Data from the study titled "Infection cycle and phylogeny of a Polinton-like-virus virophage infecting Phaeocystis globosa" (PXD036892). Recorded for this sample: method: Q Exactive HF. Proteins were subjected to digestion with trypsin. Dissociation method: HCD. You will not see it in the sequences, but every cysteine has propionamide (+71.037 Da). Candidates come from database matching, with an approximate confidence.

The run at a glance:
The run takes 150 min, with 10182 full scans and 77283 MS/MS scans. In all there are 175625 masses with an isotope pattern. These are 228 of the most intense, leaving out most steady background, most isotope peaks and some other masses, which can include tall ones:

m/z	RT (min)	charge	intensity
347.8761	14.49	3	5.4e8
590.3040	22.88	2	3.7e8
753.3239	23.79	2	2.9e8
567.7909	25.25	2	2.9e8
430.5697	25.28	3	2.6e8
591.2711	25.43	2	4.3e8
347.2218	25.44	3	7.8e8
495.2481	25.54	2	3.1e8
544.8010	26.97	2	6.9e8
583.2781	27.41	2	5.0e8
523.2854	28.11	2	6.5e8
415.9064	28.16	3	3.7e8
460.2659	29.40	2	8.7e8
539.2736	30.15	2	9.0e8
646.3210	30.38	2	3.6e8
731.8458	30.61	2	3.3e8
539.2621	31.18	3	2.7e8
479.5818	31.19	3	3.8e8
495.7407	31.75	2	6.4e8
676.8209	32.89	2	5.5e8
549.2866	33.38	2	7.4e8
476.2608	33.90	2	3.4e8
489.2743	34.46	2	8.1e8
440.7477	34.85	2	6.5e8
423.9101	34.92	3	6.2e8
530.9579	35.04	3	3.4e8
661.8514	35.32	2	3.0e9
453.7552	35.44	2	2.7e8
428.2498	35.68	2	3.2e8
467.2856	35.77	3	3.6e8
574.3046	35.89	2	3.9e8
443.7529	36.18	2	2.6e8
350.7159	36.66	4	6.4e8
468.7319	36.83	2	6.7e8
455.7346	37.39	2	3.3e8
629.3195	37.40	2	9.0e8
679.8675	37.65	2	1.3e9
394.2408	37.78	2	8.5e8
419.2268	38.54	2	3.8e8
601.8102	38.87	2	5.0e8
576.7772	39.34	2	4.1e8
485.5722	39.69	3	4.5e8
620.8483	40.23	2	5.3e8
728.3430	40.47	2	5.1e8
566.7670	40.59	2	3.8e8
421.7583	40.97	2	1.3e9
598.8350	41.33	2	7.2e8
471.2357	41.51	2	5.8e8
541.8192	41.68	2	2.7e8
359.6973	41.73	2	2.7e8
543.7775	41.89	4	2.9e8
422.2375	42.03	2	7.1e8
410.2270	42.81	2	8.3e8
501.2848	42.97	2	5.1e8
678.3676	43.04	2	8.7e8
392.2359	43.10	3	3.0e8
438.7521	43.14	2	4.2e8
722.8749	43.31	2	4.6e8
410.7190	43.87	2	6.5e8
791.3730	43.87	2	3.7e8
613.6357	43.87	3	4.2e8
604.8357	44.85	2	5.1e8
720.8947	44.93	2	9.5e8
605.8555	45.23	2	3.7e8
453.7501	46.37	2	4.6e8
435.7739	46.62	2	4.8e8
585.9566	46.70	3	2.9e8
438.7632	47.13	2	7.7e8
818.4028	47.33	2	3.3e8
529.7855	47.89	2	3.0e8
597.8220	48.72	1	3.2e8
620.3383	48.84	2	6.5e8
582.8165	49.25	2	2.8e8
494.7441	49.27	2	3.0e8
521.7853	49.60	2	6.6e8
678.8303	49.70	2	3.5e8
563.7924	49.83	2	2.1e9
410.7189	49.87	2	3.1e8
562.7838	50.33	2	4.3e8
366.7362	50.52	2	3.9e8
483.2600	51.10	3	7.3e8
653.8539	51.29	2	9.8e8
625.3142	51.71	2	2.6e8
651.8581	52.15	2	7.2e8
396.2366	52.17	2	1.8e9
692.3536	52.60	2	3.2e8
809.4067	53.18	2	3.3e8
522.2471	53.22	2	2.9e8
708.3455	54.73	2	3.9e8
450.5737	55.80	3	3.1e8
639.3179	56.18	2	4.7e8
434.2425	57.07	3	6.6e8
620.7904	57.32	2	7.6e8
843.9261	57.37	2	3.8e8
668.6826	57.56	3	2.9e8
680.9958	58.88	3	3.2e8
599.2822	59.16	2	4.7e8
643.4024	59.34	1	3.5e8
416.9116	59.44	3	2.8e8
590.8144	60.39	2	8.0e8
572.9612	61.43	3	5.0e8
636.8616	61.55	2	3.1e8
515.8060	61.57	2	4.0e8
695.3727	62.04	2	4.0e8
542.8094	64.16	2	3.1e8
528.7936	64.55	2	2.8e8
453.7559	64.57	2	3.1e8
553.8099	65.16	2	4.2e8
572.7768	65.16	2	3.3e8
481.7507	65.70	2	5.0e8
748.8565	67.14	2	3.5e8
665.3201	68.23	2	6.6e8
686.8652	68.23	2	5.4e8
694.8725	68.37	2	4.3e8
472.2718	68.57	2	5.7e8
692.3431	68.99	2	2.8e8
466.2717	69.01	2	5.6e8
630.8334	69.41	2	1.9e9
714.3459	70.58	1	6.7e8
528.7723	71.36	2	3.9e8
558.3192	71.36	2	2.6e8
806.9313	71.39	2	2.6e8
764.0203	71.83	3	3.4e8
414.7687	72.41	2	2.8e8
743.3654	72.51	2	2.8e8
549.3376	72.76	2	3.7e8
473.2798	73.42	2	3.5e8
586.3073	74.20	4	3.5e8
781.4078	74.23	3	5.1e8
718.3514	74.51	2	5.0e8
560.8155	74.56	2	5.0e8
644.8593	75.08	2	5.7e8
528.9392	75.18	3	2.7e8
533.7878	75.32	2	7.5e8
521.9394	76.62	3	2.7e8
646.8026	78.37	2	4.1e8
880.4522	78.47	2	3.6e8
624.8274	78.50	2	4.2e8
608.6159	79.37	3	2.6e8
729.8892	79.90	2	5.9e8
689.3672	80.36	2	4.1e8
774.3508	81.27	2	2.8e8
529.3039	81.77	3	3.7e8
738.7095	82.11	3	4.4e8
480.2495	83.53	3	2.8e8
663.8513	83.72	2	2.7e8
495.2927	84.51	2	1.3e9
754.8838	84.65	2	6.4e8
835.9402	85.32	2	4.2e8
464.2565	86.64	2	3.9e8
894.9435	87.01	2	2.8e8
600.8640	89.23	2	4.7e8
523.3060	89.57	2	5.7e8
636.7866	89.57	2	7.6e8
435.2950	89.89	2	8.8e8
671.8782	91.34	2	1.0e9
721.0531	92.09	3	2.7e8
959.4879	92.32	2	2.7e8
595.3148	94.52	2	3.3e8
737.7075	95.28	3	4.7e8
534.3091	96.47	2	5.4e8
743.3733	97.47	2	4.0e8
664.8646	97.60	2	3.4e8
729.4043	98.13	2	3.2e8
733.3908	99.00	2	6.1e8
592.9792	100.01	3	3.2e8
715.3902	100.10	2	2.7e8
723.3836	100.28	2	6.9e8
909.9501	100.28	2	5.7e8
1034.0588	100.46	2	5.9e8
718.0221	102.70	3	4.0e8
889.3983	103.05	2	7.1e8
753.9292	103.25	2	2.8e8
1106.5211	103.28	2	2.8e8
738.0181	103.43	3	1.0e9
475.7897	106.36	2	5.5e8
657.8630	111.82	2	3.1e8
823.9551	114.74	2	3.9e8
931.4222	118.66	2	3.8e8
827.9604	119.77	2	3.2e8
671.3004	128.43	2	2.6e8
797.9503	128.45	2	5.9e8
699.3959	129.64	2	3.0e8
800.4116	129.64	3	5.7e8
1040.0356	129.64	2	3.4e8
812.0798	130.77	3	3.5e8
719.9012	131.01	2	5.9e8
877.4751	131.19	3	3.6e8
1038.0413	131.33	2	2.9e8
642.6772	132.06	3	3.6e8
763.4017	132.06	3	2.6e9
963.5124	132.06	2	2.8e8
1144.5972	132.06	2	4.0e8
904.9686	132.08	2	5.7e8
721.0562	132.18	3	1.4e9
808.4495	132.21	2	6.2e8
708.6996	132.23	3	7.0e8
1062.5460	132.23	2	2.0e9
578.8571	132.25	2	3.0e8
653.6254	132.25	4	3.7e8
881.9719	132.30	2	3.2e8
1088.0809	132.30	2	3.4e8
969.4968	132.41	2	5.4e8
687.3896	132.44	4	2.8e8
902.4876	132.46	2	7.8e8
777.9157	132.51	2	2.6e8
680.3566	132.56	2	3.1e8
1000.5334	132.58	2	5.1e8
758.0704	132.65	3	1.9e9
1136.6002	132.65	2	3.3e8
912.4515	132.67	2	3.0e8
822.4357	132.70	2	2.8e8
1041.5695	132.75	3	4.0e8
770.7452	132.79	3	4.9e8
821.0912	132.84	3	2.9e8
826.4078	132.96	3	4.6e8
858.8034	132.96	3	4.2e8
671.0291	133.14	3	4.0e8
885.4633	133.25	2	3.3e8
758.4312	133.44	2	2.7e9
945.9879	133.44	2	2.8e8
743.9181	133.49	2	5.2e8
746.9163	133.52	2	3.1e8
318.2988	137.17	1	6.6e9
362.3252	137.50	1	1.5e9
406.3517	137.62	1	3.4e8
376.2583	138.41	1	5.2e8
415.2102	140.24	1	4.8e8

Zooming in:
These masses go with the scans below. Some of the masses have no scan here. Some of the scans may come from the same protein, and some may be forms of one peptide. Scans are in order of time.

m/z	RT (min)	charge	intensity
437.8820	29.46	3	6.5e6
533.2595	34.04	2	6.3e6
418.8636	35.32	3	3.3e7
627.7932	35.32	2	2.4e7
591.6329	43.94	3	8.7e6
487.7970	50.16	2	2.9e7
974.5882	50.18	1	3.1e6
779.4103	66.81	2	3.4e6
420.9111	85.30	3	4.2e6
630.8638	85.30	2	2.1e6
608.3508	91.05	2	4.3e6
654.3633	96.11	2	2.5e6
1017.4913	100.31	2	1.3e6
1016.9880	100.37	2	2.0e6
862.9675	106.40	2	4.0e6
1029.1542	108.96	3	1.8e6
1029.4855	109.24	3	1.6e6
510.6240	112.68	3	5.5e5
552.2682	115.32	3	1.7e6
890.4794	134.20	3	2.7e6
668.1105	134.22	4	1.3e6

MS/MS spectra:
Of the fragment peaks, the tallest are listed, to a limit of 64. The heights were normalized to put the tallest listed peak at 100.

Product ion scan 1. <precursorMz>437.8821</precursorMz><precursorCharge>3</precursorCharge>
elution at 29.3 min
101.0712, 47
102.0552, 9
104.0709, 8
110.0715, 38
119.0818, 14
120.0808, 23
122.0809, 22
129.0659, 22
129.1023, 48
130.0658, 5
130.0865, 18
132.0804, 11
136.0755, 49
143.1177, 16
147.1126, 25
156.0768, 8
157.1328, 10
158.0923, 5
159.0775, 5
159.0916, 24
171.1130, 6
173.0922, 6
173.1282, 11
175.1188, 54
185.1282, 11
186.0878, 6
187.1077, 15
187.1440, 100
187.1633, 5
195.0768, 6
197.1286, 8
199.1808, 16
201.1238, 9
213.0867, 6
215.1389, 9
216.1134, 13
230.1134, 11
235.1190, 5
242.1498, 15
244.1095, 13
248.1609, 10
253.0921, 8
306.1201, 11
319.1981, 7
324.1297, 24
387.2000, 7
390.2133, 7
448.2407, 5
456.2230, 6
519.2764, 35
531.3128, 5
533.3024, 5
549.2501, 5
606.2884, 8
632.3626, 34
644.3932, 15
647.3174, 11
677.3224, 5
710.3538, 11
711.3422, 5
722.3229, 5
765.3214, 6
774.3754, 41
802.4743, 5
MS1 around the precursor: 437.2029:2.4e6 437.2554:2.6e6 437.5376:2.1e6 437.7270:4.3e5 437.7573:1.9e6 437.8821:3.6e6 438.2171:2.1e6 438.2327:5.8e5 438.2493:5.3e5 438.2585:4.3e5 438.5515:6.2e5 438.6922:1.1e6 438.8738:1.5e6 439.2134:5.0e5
Sequences that fit: unassigned

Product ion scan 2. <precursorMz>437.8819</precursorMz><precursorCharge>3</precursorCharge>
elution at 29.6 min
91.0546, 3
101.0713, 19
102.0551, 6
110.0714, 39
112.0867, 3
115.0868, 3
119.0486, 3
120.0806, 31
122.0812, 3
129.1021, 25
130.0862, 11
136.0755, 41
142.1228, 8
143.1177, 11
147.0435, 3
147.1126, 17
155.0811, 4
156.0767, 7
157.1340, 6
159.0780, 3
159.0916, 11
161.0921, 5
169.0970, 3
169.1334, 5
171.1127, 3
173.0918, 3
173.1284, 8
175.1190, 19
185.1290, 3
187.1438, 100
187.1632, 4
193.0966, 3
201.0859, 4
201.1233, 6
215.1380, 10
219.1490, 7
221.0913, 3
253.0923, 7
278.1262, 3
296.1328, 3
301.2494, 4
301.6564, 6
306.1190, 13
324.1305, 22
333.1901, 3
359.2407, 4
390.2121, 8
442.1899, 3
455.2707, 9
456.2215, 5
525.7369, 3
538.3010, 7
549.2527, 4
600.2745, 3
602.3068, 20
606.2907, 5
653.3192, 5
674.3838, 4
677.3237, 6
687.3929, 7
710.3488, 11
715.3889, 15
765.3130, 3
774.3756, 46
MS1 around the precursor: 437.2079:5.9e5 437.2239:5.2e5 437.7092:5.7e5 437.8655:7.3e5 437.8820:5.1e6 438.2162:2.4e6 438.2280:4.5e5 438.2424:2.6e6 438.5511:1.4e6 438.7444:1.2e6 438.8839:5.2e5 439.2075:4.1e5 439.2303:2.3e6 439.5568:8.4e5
Sequences that fit: no confident match

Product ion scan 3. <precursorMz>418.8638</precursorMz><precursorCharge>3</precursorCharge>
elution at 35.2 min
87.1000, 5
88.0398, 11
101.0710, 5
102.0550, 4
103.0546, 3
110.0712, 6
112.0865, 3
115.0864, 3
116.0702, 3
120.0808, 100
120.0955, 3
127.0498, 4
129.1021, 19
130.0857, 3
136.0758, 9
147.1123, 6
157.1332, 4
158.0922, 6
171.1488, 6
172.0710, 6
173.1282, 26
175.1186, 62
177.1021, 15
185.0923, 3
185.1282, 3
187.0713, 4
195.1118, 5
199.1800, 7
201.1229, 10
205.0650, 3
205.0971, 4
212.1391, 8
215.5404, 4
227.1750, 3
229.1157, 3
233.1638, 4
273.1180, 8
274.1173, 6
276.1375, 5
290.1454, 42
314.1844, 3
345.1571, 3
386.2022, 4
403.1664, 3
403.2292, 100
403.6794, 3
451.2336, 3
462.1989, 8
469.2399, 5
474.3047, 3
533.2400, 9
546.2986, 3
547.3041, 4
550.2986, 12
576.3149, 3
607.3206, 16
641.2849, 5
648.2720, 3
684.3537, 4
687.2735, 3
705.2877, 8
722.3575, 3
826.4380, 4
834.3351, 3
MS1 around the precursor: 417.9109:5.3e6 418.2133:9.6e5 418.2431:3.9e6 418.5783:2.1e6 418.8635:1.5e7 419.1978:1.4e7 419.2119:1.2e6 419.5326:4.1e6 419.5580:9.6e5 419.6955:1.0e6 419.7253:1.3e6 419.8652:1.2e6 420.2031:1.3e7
Sequences that fit:
#1 KMGESDGFLDR (99%)
Source protein: 40S ribosomal protein S21 (PANT1444_LOCUS9766, A0A7S0ELG3, Phaeocystis antarctica)
Ions assigned:
  88.0398 immonium D
  102.0550 immonium E
  112.0865 immonium R-NH3
  120.0808 immonium F
  158.0922 y1-NH3
  175.1186 y1
  177.1021 int. GF-CO
  187.0713 int. GE
  205.0971 int. GF
  273.1180 y2-NH3
  290.1454 y2
  386.2022 y3-NH3
  403.2292 y3
  533.2400 b5
  550.2986 y4
  607.3206 y5
  648.2720 b6
  687.2735 b7-H2O
  705.2877 b7
  722.3575 y6
  834.3351 b8-H2O

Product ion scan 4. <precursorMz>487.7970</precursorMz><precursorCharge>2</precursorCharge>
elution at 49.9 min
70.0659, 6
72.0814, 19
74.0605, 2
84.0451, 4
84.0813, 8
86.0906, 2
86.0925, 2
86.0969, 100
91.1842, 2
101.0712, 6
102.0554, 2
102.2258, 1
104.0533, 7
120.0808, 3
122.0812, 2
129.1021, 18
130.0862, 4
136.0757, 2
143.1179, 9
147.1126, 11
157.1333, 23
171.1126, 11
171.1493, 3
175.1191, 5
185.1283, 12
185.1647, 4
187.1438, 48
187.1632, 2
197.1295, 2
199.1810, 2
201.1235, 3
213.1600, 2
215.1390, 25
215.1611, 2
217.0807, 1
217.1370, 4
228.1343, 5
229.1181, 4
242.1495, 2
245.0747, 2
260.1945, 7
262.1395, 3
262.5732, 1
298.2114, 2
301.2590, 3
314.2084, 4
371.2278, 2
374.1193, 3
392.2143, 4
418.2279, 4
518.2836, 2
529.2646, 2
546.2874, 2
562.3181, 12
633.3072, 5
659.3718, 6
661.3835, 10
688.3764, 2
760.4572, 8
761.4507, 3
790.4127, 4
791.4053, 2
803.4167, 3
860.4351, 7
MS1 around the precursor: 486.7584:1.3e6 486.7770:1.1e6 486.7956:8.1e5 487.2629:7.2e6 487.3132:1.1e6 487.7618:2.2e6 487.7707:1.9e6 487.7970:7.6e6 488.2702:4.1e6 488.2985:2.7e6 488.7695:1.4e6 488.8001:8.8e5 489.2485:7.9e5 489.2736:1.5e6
Sequences that fit:
#1 TLVVGLGSTK (98%)
Source protein: Calcineurin-like phosphoesterase domain-containing protein (PANT1444_LOCUS8895, A0A7S0EJD8, Phaeocystis antarctica)
Ions assigned:
  72.0814 immonium V
  74.0605 a1
  84.0813 immonium K-NH3
  86.0969 immonium L/I
  129.1021 y1-H2O
  130.0862 y1-NH3
  147.1126 y1
  185.1647 int. LV-CO
  187.1438 a2
  197.1295 b2-H2O
  213.1600 int. LV
  215.1390 b2
  314.2084 b3
  392.2143 y4
  562.3181 y6
  661.3835 y7
  760.4572 y8
Probable co-eluting peptide: LGGLDEELK [z=2] - b2 171.1126, b3 228.1343, y2 260.1945, y4 518.2836, y5 633.3072, y7 803.4167, y8 860.4351

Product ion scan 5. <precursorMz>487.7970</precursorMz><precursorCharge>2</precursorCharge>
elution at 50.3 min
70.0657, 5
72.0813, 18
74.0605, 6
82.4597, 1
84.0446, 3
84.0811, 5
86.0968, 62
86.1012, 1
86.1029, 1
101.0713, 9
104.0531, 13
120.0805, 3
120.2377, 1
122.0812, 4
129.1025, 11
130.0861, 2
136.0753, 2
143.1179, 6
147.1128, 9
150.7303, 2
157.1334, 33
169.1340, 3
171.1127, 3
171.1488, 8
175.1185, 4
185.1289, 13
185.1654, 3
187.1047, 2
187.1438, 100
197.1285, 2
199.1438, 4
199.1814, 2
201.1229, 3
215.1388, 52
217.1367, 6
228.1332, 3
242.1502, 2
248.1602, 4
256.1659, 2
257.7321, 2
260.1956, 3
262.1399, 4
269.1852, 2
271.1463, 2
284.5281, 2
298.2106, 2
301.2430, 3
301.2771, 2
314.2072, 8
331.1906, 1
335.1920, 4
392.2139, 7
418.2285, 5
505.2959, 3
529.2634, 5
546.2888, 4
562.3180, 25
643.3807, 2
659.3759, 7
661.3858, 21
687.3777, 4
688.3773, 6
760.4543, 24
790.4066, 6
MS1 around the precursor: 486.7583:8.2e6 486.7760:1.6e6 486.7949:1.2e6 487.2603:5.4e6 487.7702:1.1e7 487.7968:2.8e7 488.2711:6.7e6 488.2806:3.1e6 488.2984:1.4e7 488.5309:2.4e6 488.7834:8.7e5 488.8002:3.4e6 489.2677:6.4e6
Same precursor as scan 4 and at about the same time. The peaks in common include scan 4's b2, b3, y1, y4, y6, y7 and y8.
Sequences that fit:
#1 TLVVGLGSTK (99%)
Source protein: Calcineurin-like phosphoesterase domain-containing protein (PANT1444_LOCUS8895, A0A7S0EJD8, Phaeocystis antarctica)
Ions assigned:
  72.0813 immonium V
  74.0605 a1
  84.0811 immonium K-NH3
  86.0968 immonium L/I
  129.1025 y1-H2O
  130.0861 y1-NH3
  143.1179 int. GL-CO
  147.1128 y1
  171.1127 int. GL
  171.1488 int. VV-CO
  187.1438 a2
  197.1285 b2-H2O
  199.1438 int. VV
  215.1388 b2
  228.1332 int. GLG
  248.1602 y2
  256.1659 int. VVG
  314.2072 b3
  335.1920 y3
  392.2139 y4
  505.2959 y5
  562.3180 y6
  643.3807 y7-H2O
  661.3858 y7
  760.4543 y8

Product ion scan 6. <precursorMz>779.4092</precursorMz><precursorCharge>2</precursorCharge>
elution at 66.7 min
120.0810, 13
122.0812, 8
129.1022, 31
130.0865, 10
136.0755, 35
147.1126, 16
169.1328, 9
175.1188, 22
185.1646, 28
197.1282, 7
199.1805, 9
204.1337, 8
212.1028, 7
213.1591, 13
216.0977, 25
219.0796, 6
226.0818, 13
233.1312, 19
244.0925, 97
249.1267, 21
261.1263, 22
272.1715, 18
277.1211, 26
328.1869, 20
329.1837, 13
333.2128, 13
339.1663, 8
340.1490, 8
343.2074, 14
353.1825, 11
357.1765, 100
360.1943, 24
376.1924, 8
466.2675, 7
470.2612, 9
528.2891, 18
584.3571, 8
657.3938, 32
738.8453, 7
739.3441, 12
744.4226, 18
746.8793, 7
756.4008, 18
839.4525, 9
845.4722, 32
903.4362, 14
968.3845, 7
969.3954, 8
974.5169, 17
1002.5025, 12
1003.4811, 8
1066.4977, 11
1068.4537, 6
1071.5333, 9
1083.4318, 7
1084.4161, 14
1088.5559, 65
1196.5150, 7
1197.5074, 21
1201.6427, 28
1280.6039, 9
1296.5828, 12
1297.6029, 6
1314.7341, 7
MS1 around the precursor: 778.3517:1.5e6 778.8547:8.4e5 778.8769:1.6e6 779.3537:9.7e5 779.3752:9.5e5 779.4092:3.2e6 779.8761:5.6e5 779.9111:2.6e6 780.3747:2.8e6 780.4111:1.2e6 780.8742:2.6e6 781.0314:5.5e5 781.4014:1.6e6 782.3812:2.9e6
Sequences that fit:
#1 NELINETSPNLSVK (99%)
Source protein: DNA-directed RNA polymerase subunit beta'' (rpoC2, R9ZS99, Phaeocystis globosa)
Ions assigned:
  129.1022 y1-H2O
  130.0865 y1-NH3
  147.1126 y1
  212.1028 int. PN
  216.0977 a2
  226.0818 b2-H2O
  244.0925 b2
  329.1837 a3
  333.2128 y3
  339.1663 b3-H2O
  340.1490 b3-NH3
  357.1765 b3
  470.2612 b4
  657.3938 y6
  744.4226 y7
  845.4722 y8
  974.5169 y9
  1071.5333 y10-NH3
  1088.5559 y10
  1201.6427 y11
  1314.7341 y12

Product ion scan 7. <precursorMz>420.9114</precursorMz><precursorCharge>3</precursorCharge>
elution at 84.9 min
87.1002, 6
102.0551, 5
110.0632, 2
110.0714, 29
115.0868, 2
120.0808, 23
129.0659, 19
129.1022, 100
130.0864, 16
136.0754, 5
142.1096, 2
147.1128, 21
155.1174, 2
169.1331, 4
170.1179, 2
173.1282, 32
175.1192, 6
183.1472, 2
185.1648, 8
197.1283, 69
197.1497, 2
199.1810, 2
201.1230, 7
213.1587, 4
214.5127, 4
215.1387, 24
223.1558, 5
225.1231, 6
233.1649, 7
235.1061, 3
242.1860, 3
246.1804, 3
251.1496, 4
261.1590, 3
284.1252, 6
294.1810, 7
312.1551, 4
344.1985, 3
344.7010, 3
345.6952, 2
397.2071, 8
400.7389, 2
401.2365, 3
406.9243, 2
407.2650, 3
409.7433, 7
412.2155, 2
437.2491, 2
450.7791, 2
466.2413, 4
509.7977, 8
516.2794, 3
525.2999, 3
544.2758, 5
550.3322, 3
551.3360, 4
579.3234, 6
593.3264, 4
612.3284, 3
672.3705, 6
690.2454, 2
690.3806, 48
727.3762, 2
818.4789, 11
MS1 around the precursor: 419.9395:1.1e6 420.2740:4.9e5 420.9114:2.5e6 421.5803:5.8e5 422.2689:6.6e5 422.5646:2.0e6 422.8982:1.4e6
Sequences that fit:
#1 EISIKPGELFK (99%)
Source protein: DNA-directed RNA polymerase subunit beta'' (rpoC2, R9ZS99, Phaeocystis globosa)
Ions assigned:
  102.0551 a1
  120.0808 immonium F
  129.1022 y1-H2O
  130.0864 y1-NH3
  147.1128 y1
  215.1387 a2
  225.1231 b2-H2O
  284.1252 int. PGE
  294.1810 y2
  312.1551 b3-H2O
  345.6952 y6^2
  397.2071 int. PGEL
  400.7389 y7-H2O^2
  407.2650 y3
  409.7433 y7^2
  412.2155 int. KPGE
  509.7977 y9^2
  544.2758 int. PGELF
  593.3264 y5
  672.3705 y6-H2O
  690.3806 y6
  818.4789 y7

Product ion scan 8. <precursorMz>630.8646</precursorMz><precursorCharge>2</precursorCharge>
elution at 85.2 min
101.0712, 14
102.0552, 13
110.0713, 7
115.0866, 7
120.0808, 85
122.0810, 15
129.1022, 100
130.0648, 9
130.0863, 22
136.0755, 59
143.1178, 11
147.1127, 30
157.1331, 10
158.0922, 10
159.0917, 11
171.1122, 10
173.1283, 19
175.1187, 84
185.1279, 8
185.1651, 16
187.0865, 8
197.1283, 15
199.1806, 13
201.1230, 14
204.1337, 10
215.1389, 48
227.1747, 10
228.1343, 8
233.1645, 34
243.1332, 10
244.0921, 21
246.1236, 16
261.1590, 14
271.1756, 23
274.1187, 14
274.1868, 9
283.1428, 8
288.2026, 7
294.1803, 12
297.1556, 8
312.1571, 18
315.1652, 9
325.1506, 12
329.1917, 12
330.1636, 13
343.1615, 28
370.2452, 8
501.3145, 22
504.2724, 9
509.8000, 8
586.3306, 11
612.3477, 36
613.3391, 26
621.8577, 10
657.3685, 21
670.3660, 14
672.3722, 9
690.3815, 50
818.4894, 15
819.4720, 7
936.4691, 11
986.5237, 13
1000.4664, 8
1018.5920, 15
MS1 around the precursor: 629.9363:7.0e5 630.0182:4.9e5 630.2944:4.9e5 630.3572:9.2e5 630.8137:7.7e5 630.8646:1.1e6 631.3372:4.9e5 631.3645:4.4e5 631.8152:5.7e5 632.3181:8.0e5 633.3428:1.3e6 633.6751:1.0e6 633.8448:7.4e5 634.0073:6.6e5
Same neutral mass as scan 7, in a different charge state and at about the same time. Recurring here: that scan's y1, y2, y6 and y9^2.
Sequences that fit:
#1 EISIKPGELFK (99%)
Source protein: DNA-directed RNA polymerase subunit beta'' (rpoC2, R9ZS99, Phaeocystis globosa)
Ions assigned:
  102.0552 a1
  120.0808 immonium F
  129.1022 y1-H2O
  130.0863 y1-NH3
  147.1127 y1
  215.1389 a2
  243.1332 b2
  294.1803 y2
  312.1571 b3-H2O
  330.1636 b3
  509.8000 y9^2
  621.8577 prec-H2O^2
  672.3722 y6-H2O
  690.3815 y6
  1018.5920 y9

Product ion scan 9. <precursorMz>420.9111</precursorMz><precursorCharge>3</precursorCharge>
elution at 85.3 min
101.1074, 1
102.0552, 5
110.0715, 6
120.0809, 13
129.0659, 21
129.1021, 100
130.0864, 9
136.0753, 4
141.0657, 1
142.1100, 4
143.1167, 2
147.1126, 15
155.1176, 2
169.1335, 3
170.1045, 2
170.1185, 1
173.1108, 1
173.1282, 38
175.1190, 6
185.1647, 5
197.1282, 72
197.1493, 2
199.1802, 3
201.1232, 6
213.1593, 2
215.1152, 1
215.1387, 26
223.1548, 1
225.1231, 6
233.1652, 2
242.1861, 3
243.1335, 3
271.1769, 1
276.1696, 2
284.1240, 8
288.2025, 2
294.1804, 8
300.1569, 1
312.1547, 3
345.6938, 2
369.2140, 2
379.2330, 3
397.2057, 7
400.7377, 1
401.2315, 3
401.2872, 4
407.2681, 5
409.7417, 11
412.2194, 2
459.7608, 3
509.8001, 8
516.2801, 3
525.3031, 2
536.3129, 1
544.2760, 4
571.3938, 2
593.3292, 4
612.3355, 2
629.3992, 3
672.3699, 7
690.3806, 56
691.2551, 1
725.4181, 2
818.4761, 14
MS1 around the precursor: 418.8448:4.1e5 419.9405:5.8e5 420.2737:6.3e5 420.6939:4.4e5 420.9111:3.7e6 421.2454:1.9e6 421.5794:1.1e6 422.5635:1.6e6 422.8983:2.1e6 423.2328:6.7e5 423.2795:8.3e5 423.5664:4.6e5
Same precursor as scan 7 and at about the same time. Recurring here: scan 7's y2, y3, y5, y6, y6^2, y7, y7^2 and y9^2.
Sequences that fit:
#1 EISIKPGELFK (99%)
Source protein: DNA-directed RNA polymerase subunit beta'' (rpoC2, R9ZS99, Phaeocystis globosa)
Ions assigned:
  101.1074 immonium K
  102.0552 a1
  120.0809 immonium F
  129.1021 y1-H2O
  130.0864 y1-NH3
  147.1126 y1
  215.1387 a2
  225.1231 b2-H2O
  243.1335 b2
  276.1696 y2-H2O
  284.1240 int. PGE
  294.1804 y2
  300.1569 int. GEL
  312.1547 b3-H2O
  345.6938 y6^2
  397.2057 int. PGEL
  400.7377 y7-H2O^2
  401.2315 y7-NH3^2
  407.2681 y3
  409.7417 y7^2
  412.2194 int. KPGE
  509.8001 y9^2
  536.3129 y4
  544.2760 int. PGELF
  593.3292 y5
  672.3699 y6-H2O
  690.3806 y6
  725.4181 b7
  818.4761 y7

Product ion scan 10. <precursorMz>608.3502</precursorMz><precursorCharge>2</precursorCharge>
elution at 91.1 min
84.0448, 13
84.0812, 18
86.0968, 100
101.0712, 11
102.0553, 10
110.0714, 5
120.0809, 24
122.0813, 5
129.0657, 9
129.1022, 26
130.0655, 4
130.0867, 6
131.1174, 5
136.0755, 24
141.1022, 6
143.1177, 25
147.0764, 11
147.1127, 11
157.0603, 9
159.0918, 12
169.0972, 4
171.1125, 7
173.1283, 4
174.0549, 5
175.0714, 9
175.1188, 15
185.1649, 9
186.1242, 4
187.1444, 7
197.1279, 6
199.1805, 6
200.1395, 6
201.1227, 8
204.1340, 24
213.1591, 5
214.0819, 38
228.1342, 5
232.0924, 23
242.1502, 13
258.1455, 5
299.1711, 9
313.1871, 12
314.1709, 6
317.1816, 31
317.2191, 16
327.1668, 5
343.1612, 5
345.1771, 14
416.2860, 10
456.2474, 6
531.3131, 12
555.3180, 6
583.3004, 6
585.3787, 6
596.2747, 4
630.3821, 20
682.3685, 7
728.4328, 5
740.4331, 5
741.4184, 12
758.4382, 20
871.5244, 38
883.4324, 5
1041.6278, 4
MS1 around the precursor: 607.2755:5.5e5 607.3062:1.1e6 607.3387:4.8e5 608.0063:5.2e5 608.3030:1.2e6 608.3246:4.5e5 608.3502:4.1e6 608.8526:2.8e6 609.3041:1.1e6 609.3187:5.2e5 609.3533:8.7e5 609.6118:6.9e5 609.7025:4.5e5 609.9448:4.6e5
Sequences that fit:
#1 SSGILQVDVLGK (99%)
Source protein: DNA-directed RNA polymerase subunit beta'' (rpoC2, R9ZS99, Phaeocystis globosa)
Ions assigned:
  84.0448 immonium Q-NH3
  84.0812 immonium K-NH3
  86.0968 immonium L/I
  101.0712 immonium Q
  129.1022 y1-H2O
  130.0867 y1-NH3
  143.1177 int. GI-CO
  147.0764 a2
  147.1127 y1
  157.0603 b2-H2O
  171.1125 int. GI
  175.0714 b2
  185.1649 int. VL-CO
  186.1242 y2-H2O
  200.1395 int. QV-CO
  204.1340 y2
  213.1591 int. VL
  214.0819 b3-H2O
  228.1342 int. QV
  232.0924 b3
  242.1502 int. LQ
  258.1455 int. SGI
  314.1709 int. VDV
  317.1816 a4
  317.2191 y3
  327.1668 b4-H2O
  343.1612 int. QVD
  345.1771 b4
  416.2860 y4
  456.2474 int. LQVD
  531.3131 y5
  630.3821 y6
  740.4331 y7-H2O
  741.4184 y7-NH3
  758.4382 y7
  871.5244 y8
  1041.6278 y10

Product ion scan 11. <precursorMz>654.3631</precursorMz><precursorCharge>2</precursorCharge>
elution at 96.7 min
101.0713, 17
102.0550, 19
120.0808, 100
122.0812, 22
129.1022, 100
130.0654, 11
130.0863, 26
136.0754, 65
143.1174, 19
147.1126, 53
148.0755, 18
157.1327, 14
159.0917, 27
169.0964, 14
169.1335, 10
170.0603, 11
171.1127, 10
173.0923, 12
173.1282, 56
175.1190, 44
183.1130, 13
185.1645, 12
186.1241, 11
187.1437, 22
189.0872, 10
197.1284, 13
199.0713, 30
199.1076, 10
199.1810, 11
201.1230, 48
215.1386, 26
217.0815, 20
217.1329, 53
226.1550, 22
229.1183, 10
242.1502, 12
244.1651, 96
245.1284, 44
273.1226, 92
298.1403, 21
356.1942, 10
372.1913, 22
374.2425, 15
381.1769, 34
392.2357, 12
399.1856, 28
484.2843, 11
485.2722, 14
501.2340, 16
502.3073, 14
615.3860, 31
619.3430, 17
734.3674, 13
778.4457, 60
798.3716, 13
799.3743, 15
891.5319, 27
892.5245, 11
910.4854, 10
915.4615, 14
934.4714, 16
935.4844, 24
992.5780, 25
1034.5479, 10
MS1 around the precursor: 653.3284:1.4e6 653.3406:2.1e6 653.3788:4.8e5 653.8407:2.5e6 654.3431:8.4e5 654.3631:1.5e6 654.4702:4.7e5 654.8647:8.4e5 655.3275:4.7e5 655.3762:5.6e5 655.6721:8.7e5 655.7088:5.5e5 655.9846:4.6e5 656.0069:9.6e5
Sequences that fit:
#1 ESVTLYIQNLK (99%)
Source protein: DNA-directed RNA polymerase subunit beta'' (rpoC2, R9ZS99, Phaeocystis globosa)
Ions assigned:
  101.0713 immonium Q
  102.0550 a1
  129.1022 y1-H2O
  130.0863 y1-NH3
  136.0754 immonium Y
  147.1126 y1
  189.0872 a2
  199.0713 b2-H2O
  217.0815 b2
  298.1403 b3-H2O
  356.1942 int. IQN
  374.2425 y3
  399.1856 b4-H2O
  484.2843 y4-H2O
  485.2722 y4-NH3
  502.3073 y4
  615.3860 y5
  778.4457 y6
  891.5319 y7
  992.5780 y8

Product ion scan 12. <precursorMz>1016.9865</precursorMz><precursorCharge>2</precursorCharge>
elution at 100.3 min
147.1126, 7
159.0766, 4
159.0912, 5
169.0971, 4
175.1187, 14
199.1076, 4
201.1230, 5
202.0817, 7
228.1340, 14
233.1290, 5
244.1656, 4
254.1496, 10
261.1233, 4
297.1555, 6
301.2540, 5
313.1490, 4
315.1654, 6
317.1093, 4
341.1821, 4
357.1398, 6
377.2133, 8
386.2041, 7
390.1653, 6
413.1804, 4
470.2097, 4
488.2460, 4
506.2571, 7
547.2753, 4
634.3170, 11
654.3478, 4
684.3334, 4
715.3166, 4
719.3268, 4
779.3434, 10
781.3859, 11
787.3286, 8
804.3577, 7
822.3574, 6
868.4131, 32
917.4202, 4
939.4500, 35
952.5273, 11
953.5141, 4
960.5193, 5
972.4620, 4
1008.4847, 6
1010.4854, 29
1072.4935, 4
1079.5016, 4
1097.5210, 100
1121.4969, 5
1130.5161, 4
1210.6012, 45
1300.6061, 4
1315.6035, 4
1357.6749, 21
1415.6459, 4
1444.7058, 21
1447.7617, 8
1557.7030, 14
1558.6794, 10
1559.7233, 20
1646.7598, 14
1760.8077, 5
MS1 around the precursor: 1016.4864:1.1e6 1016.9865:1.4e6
Sequences that fit:
#1 ASLNSDSFISAASFQETTR at M+1 (99%)
Source protein: DNA-directed RNA polymerase subunit beta'' (rpoC2, R9ZS99, Phaeocystis globosa)
Ions assigned:
  159.0766 b2
  175.1187 y1
  201.1230 int. SL
  202.0817 int. NS
  228.1340 int. LN
  244.1656 a3
  254.1496 b3-H2O
  297.1555 int. SLN-H2O
  315.1654 int. SLN
  317.1093 int. NSD
  377.2133 y3
  386.2041 b4
  488.2460 y4-H2O
  506.2571 y4
  634.3170 y5
  781.3859 y6
  804.3577 b8-H2O
  822.3574 b8
  868.4131 y7
  939.4500 y8
  972.4620 y18-NH3^2
  1010.4854 y9
  1079.5016 y10-H2O
  1097.5210 y10
  1210.6012 y11
  1357.6749 y12
  1444.7058 y13
  1559.7233 y14
  1646.7598 y15
  1760.8077 y16

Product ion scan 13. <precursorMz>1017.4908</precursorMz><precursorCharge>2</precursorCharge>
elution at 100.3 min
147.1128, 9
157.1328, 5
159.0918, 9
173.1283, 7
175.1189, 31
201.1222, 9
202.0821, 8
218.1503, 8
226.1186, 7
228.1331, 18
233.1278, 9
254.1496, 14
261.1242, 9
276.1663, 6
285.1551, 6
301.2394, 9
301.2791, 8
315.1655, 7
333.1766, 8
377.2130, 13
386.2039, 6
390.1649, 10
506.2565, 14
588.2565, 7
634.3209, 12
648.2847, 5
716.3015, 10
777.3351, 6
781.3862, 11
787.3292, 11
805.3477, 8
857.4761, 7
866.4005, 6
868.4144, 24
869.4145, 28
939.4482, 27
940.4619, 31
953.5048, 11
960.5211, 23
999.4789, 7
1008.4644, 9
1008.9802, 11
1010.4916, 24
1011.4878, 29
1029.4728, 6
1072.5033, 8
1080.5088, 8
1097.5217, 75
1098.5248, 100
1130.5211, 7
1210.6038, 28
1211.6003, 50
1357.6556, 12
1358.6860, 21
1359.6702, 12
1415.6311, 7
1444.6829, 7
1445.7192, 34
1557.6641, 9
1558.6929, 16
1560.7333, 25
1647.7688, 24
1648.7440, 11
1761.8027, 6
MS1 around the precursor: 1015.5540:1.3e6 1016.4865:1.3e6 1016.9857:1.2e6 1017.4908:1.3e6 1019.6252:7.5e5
Sequences that fit:
#1 ASLNSDSFISAASFQETTR at M+2 (99%)
Source protein: DNA-directed RNA polymerase subunit beta'' (rpoC2, R9ZS99, Phaeocystis globosa)
Ions assigned:
  175.1189 y1
  254.1496 b3-H2O
  276.1663 y2
  315.1655 int. SLN
  377.2130 y3
  386.2039 b4
  506.2565 y4
  588.2565 b6
  634.3209 y5
  781.3862 y6
  805.3477 b8-NH3
  868.4144 y7
  869.4145 y7 13C
  939.4482 y8
  1010.4916 y9
  1011.4878 y9 13C
  1080.5088 y10-NH3
  1097.5217 y10
  1098.5248 y10 13C
  1210.6038 y11
  1211.6003 y11 13C
  1357.6556 y12
  1444.6829 y13

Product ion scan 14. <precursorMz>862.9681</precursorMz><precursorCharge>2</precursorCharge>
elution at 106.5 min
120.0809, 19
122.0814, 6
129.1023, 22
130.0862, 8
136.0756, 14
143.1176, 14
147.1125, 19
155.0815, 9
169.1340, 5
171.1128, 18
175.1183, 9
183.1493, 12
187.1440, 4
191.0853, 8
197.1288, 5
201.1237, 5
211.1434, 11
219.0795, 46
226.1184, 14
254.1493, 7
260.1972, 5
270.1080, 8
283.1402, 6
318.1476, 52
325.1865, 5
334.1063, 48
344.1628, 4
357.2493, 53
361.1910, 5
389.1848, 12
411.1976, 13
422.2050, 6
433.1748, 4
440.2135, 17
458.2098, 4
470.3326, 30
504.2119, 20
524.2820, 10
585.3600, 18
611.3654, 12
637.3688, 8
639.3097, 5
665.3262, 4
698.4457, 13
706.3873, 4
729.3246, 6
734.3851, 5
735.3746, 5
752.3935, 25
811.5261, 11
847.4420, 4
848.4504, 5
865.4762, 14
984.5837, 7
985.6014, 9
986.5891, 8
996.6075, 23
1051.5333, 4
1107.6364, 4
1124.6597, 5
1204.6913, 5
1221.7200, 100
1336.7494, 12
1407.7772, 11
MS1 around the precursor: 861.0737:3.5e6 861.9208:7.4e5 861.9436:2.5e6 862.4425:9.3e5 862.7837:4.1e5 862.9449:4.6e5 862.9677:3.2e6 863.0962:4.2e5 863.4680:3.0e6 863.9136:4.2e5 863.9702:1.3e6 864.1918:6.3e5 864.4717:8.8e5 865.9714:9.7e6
Sequences that fit:
#1 GLM[+15.9949]ADPQGQIIDLPIK (99%)
Source protein: DNA-directed RNA polymerase subunit beta'' (rpoC2, R9ZS99, Phaeocystis globosa)
Ions assigned:
  129.1023 y1-H2O
  130.0862 y1-NH3
  143.1176 a2
  147.1125 y1
  171.1128 b2
  183.1493 int. LP-CO
  191.0853 int. M[+15.9949]A-CO
  211.1434 int. LP
  219.0795 int. M[+15.9949]A
  226.1184 int. PQ
  254.1493 b3-CH4SO
  260.1972 y2
  283.1402 int. PQG
  318.1476 b3
  325.1865 b4-CH4SO
  334.1063 int. M[+15.9949]AD
  357.2493 y3
  361.1910 a4
  389.1848 b4
  411.1976 int. PQGQ
  440.2135 b5-CH4SO
  470.3326 y4
  504.2119 b5
  524.2820 int. PQGQI
  585.3600 y5
  611.3654 y11^2
  637.3688 int. PQGQII
  665.3262 b7-CH4SO
  698.4457 y6
  729.3246 b7
  811.5261 y7
  996.6075 y9
  1107.6364 y10-NH3
  1124.6597 y10
  1204.6913 y11-NH3
  1221.7200 y11
  1336.7494 y12
  1407.7772 y13

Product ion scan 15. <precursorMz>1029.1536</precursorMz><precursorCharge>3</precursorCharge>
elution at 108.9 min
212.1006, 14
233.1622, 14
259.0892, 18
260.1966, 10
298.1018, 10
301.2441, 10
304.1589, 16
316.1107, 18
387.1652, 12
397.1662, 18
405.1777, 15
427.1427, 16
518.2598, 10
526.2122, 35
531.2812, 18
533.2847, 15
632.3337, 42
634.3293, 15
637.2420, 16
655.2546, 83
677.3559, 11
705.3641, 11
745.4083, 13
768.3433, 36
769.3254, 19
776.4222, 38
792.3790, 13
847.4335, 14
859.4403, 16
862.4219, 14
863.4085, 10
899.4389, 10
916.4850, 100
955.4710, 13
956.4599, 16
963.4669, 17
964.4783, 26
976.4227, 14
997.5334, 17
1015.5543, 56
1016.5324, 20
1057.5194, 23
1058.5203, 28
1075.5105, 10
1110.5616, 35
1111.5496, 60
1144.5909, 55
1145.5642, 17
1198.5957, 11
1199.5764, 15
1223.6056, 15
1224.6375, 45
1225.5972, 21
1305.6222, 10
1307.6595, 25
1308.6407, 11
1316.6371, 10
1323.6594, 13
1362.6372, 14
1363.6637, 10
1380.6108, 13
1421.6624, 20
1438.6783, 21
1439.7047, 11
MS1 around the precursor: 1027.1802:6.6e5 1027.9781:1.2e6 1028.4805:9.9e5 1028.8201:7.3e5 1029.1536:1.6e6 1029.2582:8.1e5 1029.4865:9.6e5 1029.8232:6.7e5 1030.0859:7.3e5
Sequences that fit:
#1 SLM[+15.9949]GLTNNEVETTEQNYEVGNITNIER at M+1 (98%)
Source protein: DNA-directed RNA polymerase subunit beta'' (rpoC2, R9ZS99, Phaeocystis globosa)
Ions assigned:
  304.1589 y2
  387.1652 b4-H2O
  405.1777 b4
  518.2598 b5
  531.2812 y4
  632.3337 y5
  745.4083 y6
  916.4850 y8
  976.4227 b9
  997.5334 y9-H2O
  1015.5543 y9
  1057.5194 b10-H2O
  1058.5203 b10-H2O 13C
  1075.5105 b10
  1144.5909 y10
  1305.6222 b12
  1307.6595 y11

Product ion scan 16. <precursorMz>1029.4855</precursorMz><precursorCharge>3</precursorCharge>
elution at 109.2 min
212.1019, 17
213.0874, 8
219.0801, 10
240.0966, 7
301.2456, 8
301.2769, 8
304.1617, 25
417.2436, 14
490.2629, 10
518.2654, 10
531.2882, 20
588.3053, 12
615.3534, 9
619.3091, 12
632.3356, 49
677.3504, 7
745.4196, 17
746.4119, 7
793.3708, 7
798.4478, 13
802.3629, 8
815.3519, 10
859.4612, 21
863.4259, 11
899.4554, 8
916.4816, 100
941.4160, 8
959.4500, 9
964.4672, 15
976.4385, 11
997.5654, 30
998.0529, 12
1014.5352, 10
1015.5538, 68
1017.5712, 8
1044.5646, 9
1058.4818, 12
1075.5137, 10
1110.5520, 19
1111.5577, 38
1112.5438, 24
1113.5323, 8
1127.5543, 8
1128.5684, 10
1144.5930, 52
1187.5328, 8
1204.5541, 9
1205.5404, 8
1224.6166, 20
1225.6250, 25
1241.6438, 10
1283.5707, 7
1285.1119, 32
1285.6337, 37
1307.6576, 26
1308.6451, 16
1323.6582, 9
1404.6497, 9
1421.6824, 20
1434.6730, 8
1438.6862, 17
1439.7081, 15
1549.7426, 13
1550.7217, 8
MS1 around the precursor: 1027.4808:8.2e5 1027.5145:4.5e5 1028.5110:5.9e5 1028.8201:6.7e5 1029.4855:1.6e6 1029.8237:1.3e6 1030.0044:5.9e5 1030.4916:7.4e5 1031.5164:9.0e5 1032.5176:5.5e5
Sequences that fit:
#1 SLM[+15.9949]GLTNNEVETTEQNYEVGNITNIER at M+2 (95%)
Source protein: DNA-directed RNA polymerase subunit beta'' (rpoC2, R9ZS99, Phaeocystis globosa)
Ions assigned:
  304.1617 y2
  417.2436 y3
  518.2654 b5
  531.2882 y4
  619.3091 b6
  632.3356 y5
  745.4196 y6
  859.4612 y7
  899.4554 y8-NH3
  916.4816 y8
  976.4385 b9
  1015.5538 y9
  1058.4818 b10-NH3
  1075.5137 b10
  1127.5543 y10-NH3
  1144.5930 y10
  1187.5328 b11-NH3
  1204.5541 b11
  1307.6576 y11
  1549.7426 y13

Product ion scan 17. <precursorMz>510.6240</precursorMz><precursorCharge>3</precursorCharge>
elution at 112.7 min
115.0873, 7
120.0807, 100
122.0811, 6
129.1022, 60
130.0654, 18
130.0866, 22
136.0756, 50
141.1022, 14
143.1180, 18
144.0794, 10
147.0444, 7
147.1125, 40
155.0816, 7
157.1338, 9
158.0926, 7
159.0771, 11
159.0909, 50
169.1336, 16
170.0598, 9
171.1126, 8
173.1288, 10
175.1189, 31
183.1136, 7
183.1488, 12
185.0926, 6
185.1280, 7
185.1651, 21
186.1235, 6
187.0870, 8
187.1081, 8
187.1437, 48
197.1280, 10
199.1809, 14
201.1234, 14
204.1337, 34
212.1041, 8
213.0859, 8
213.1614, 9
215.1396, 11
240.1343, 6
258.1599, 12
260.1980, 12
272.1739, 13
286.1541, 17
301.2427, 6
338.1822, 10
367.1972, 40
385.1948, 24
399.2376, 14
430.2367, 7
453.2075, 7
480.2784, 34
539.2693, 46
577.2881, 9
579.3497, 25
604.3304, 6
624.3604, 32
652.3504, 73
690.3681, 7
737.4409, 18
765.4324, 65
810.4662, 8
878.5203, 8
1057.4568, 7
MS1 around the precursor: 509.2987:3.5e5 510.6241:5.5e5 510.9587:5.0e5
Sequences that fit:
#1 NRNPGLIWVLYGK (99%)
Source protein: DNA-directed RNA polymerase subunit beta'' (rpoC2, R9ZS99, Phaeocystis globosa)
Ions assigned:
  129.1022 y1-H2O
  130.0866 y1-NH3
  136.0756 immonium Y
  143.1180 int. GL-CO
  147.1125 y1
  155.0816 int. PG
  159.0909 immonium W
  171.1126 int. GL
  185.1651 int. VL-CO
  186.1235 y2-H2O
  187.1081 y2-NH3
  204.1337 y2
  212.1041 int. NP
  213.1614 int. VL
  258.1599 int. WV-CO
  286.1541 int. WV
  367.1972 y3
  385.1948 b3
  399.2376 int. IWV
  480.2784 y4
  539.2693 b5
  579.3497 y5
  624.3604 a6
  652.3504 b6
  737.4409 a7
  765.4324 b7
  878.5203 y7

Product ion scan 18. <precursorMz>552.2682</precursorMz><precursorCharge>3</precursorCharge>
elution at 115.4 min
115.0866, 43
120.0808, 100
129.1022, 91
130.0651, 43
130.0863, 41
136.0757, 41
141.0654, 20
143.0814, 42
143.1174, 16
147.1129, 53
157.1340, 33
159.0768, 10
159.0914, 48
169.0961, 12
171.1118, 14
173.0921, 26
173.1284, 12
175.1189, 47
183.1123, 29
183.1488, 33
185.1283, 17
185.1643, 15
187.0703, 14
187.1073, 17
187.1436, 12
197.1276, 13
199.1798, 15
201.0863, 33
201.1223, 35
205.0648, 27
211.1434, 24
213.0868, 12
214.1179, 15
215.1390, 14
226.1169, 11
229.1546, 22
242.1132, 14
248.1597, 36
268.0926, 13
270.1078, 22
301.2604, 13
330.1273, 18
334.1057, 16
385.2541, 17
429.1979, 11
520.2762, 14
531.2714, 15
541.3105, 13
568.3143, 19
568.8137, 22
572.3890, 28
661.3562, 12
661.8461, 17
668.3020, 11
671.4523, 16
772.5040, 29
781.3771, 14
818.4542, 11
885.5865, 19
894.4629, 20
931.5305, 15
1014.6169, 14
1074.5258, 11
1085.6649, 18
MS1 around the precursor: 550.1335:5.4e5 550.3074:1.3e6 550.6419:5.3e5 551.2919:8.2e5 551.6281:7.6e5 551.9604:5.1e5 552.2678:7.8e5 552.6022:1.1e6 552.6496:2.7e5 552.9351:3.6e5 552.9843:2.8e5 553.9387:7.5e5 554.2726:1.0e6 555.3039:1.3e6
Sequences that fit:
#1 MGESDGFLDRLWTK (90%)
Source protein: 40S ribosomal protein S21 (PANT1444_LOCUS9766, A0A7S0ELG3, Phaeocystis antarctica)
Ions assigned:
  120.0808 immonium F
  129.1022 y1-H2O
  130.0863 y1-NH3
  147.1129 y1
  159.0914 immonium W
  248.1597 y2
  568.3143 y9^2
  568.8137 y9^2 13C
  818.4542 y6
  931.5305 y7

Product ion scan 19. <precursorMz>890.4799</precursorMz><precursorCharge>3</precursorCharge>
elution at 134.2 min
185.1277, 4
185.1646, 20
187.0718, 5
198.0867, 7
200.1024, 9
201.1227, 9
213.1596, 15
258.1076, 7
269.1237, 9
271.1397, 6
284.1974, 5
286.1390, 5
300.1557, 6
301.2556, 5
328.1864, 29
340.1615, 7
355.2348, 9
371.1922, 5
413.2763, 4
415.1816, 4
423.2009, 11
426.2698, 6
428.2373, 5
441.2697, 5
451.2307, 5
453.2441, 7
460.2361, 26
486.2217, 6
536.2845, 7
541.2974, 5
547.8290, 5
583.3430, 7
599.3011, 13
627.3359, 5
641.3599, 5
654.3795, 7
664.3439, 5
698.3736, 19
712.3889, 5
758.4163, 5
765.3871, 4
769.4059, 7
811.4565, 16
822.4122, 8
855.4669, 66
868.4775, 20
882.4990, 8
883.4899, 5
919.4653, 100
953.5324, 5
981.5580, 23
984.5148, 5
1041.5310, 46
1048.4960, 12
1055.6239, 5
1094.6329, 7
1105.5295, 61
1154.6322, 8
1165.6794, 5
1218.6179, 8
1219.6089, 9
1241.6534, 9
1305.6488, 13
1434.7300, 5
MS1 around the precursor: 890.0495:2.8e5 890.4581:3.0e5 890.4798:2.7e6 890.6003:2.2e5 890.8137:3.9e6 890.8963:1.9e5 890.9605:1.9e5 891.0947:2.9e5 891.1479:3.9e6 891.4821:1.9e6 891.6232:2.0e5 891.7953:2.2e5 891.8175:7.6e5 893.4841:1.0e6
Sequences that fit:
#1 LVDLGEAIGIIAAQSIGEPGTQLTM[+15.9949]R (99%)
Source protein: DNA-directed RNA polymerase subunit beta'' (rpoC2, R9ZS99, Phaeocystis globosa)
Ions assigned:
  185.1277 int. AI
  185.1646 a2
  187.0718 int. GE
  200.1024 int. AQ
  201.1227 int. SI
  213.1596 b2
  258.1076 int. GEA
  271.1397 int. AAQ
  284.1974 int. IGI
  286.1390 int. DLG
  300.1557 int. LGE
  328.1864 b3
  355.2348 int. AIGI
  371.1922 int. LGEA
  413.2763 a4
  415.1816 int. DLGE
  423.2009 y3
  428.2373 y8-CH4SO^2
  441.2697 b4
  451.2307 y8-H2O^2
  460.2361 y8^2
  536.2845 y4
  627.3359 b6
  664.3439 y5
  698.3736 b7
  758.4163 y7-CH4SO
  765.3871 y6
  811.4565 b8
  822.4122 y7
  855.4669 y8-CH4SO
  868.4775 b9
  919.4653 y8
  981.5580 b10
  984.5148 y9-CH4SO
  1041.5310 y10-CH4SO
  1094.6329 b11
  1105.5295 y10
  1165.6794 b12
  1218.6179 y11
  1241.6534 y12-CH4SO
  1305.6488 y12

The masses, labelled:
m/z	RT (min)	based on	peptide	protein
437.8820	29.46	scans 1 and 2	unlabelled	-
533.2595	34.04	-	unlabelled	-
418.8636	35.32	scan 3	KMGESDGFLDR	40S ribosomal protein S21 (A0A7S0ELG3)
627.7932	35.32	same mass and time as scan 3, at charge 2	KMGESDGFLDR	40S ribosomal protein S21 (A0A7S0ELG3)
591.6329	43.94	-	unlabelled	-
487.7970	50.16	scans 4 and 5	TLVVGLGSTK	Calcineurin-like phosphoesterase domain-containing protein (A0A7S0EJD8)
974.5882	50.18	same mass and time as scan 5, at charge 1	TLVVGLGSTK	Calcineurin-like phosphoesterase domain-containing protein (A0A7S0EJD8)
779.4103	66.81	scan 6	NELINETSPNLSVK	rpoC2
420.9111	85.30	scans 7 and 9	EISIKPGELFK	rpoC2
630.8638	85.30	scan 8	EISIKPGELFK	rpoC2
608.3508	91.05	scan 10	SSGILQVDVLGK	rpoC2
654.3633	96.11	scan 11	ESVTLYIQNLK	rpoC2
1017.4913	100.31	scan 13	ASLNSDSFISAASFQETTR at M+2	rpoC2
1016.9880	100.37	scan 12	ASLNSDSFISAASFQETTR at M+1	rpoC2
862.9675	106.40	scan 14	GLM[+15.9949]ADPQGQIIDLPIK	rpoC2
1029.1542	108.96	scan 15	SLM[+15.9949]GLTNNEVETTEQNYEVGNITNIER at M+1	rpoC2
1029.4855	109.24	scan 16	SLM[+15.9949]GLTNNEVETTEQNYEVGNITNIER at M+2	rpoC2
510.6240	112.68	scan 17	NRNPGLIWVLYGK	rpoC2
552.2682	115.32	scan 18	MGESDGFLDRLWTK	40S ribosomal protein S21 (A0A7S0ELG3)
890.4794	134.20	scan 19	LVDLGEAIGIIAAQSIGEPGTQLTM[+15.9949]R	rpoC2
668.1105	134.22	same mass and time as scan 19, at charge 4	LVDLGEAIGIIAAQSIGEPGTQLTM[+15.9949]R	rpoC2

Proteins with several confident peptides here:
- Scans 3 and 18: 2 peptides of 40S ribosomal protein S21 (PANT1444_LOCUS9766, A0A7S0ELG3, Phaeocystis antarctica). These scans cover residues 81-95 of its 104 residues.
- Scans 6, 7, 8, 9, 10, 11, 12, 13, 14, 15, 16, 17 and 19: 9 peptides of DNA-directed RNA polymerase subunit beta'' (rpoC2, R9ZS99, Phaeocystis globosa). These scans cover residues 73-99, 154-169, 232-245, 316-341, 389-399, 474-486, 667-689 and 1177-1195 of its 1274 residues.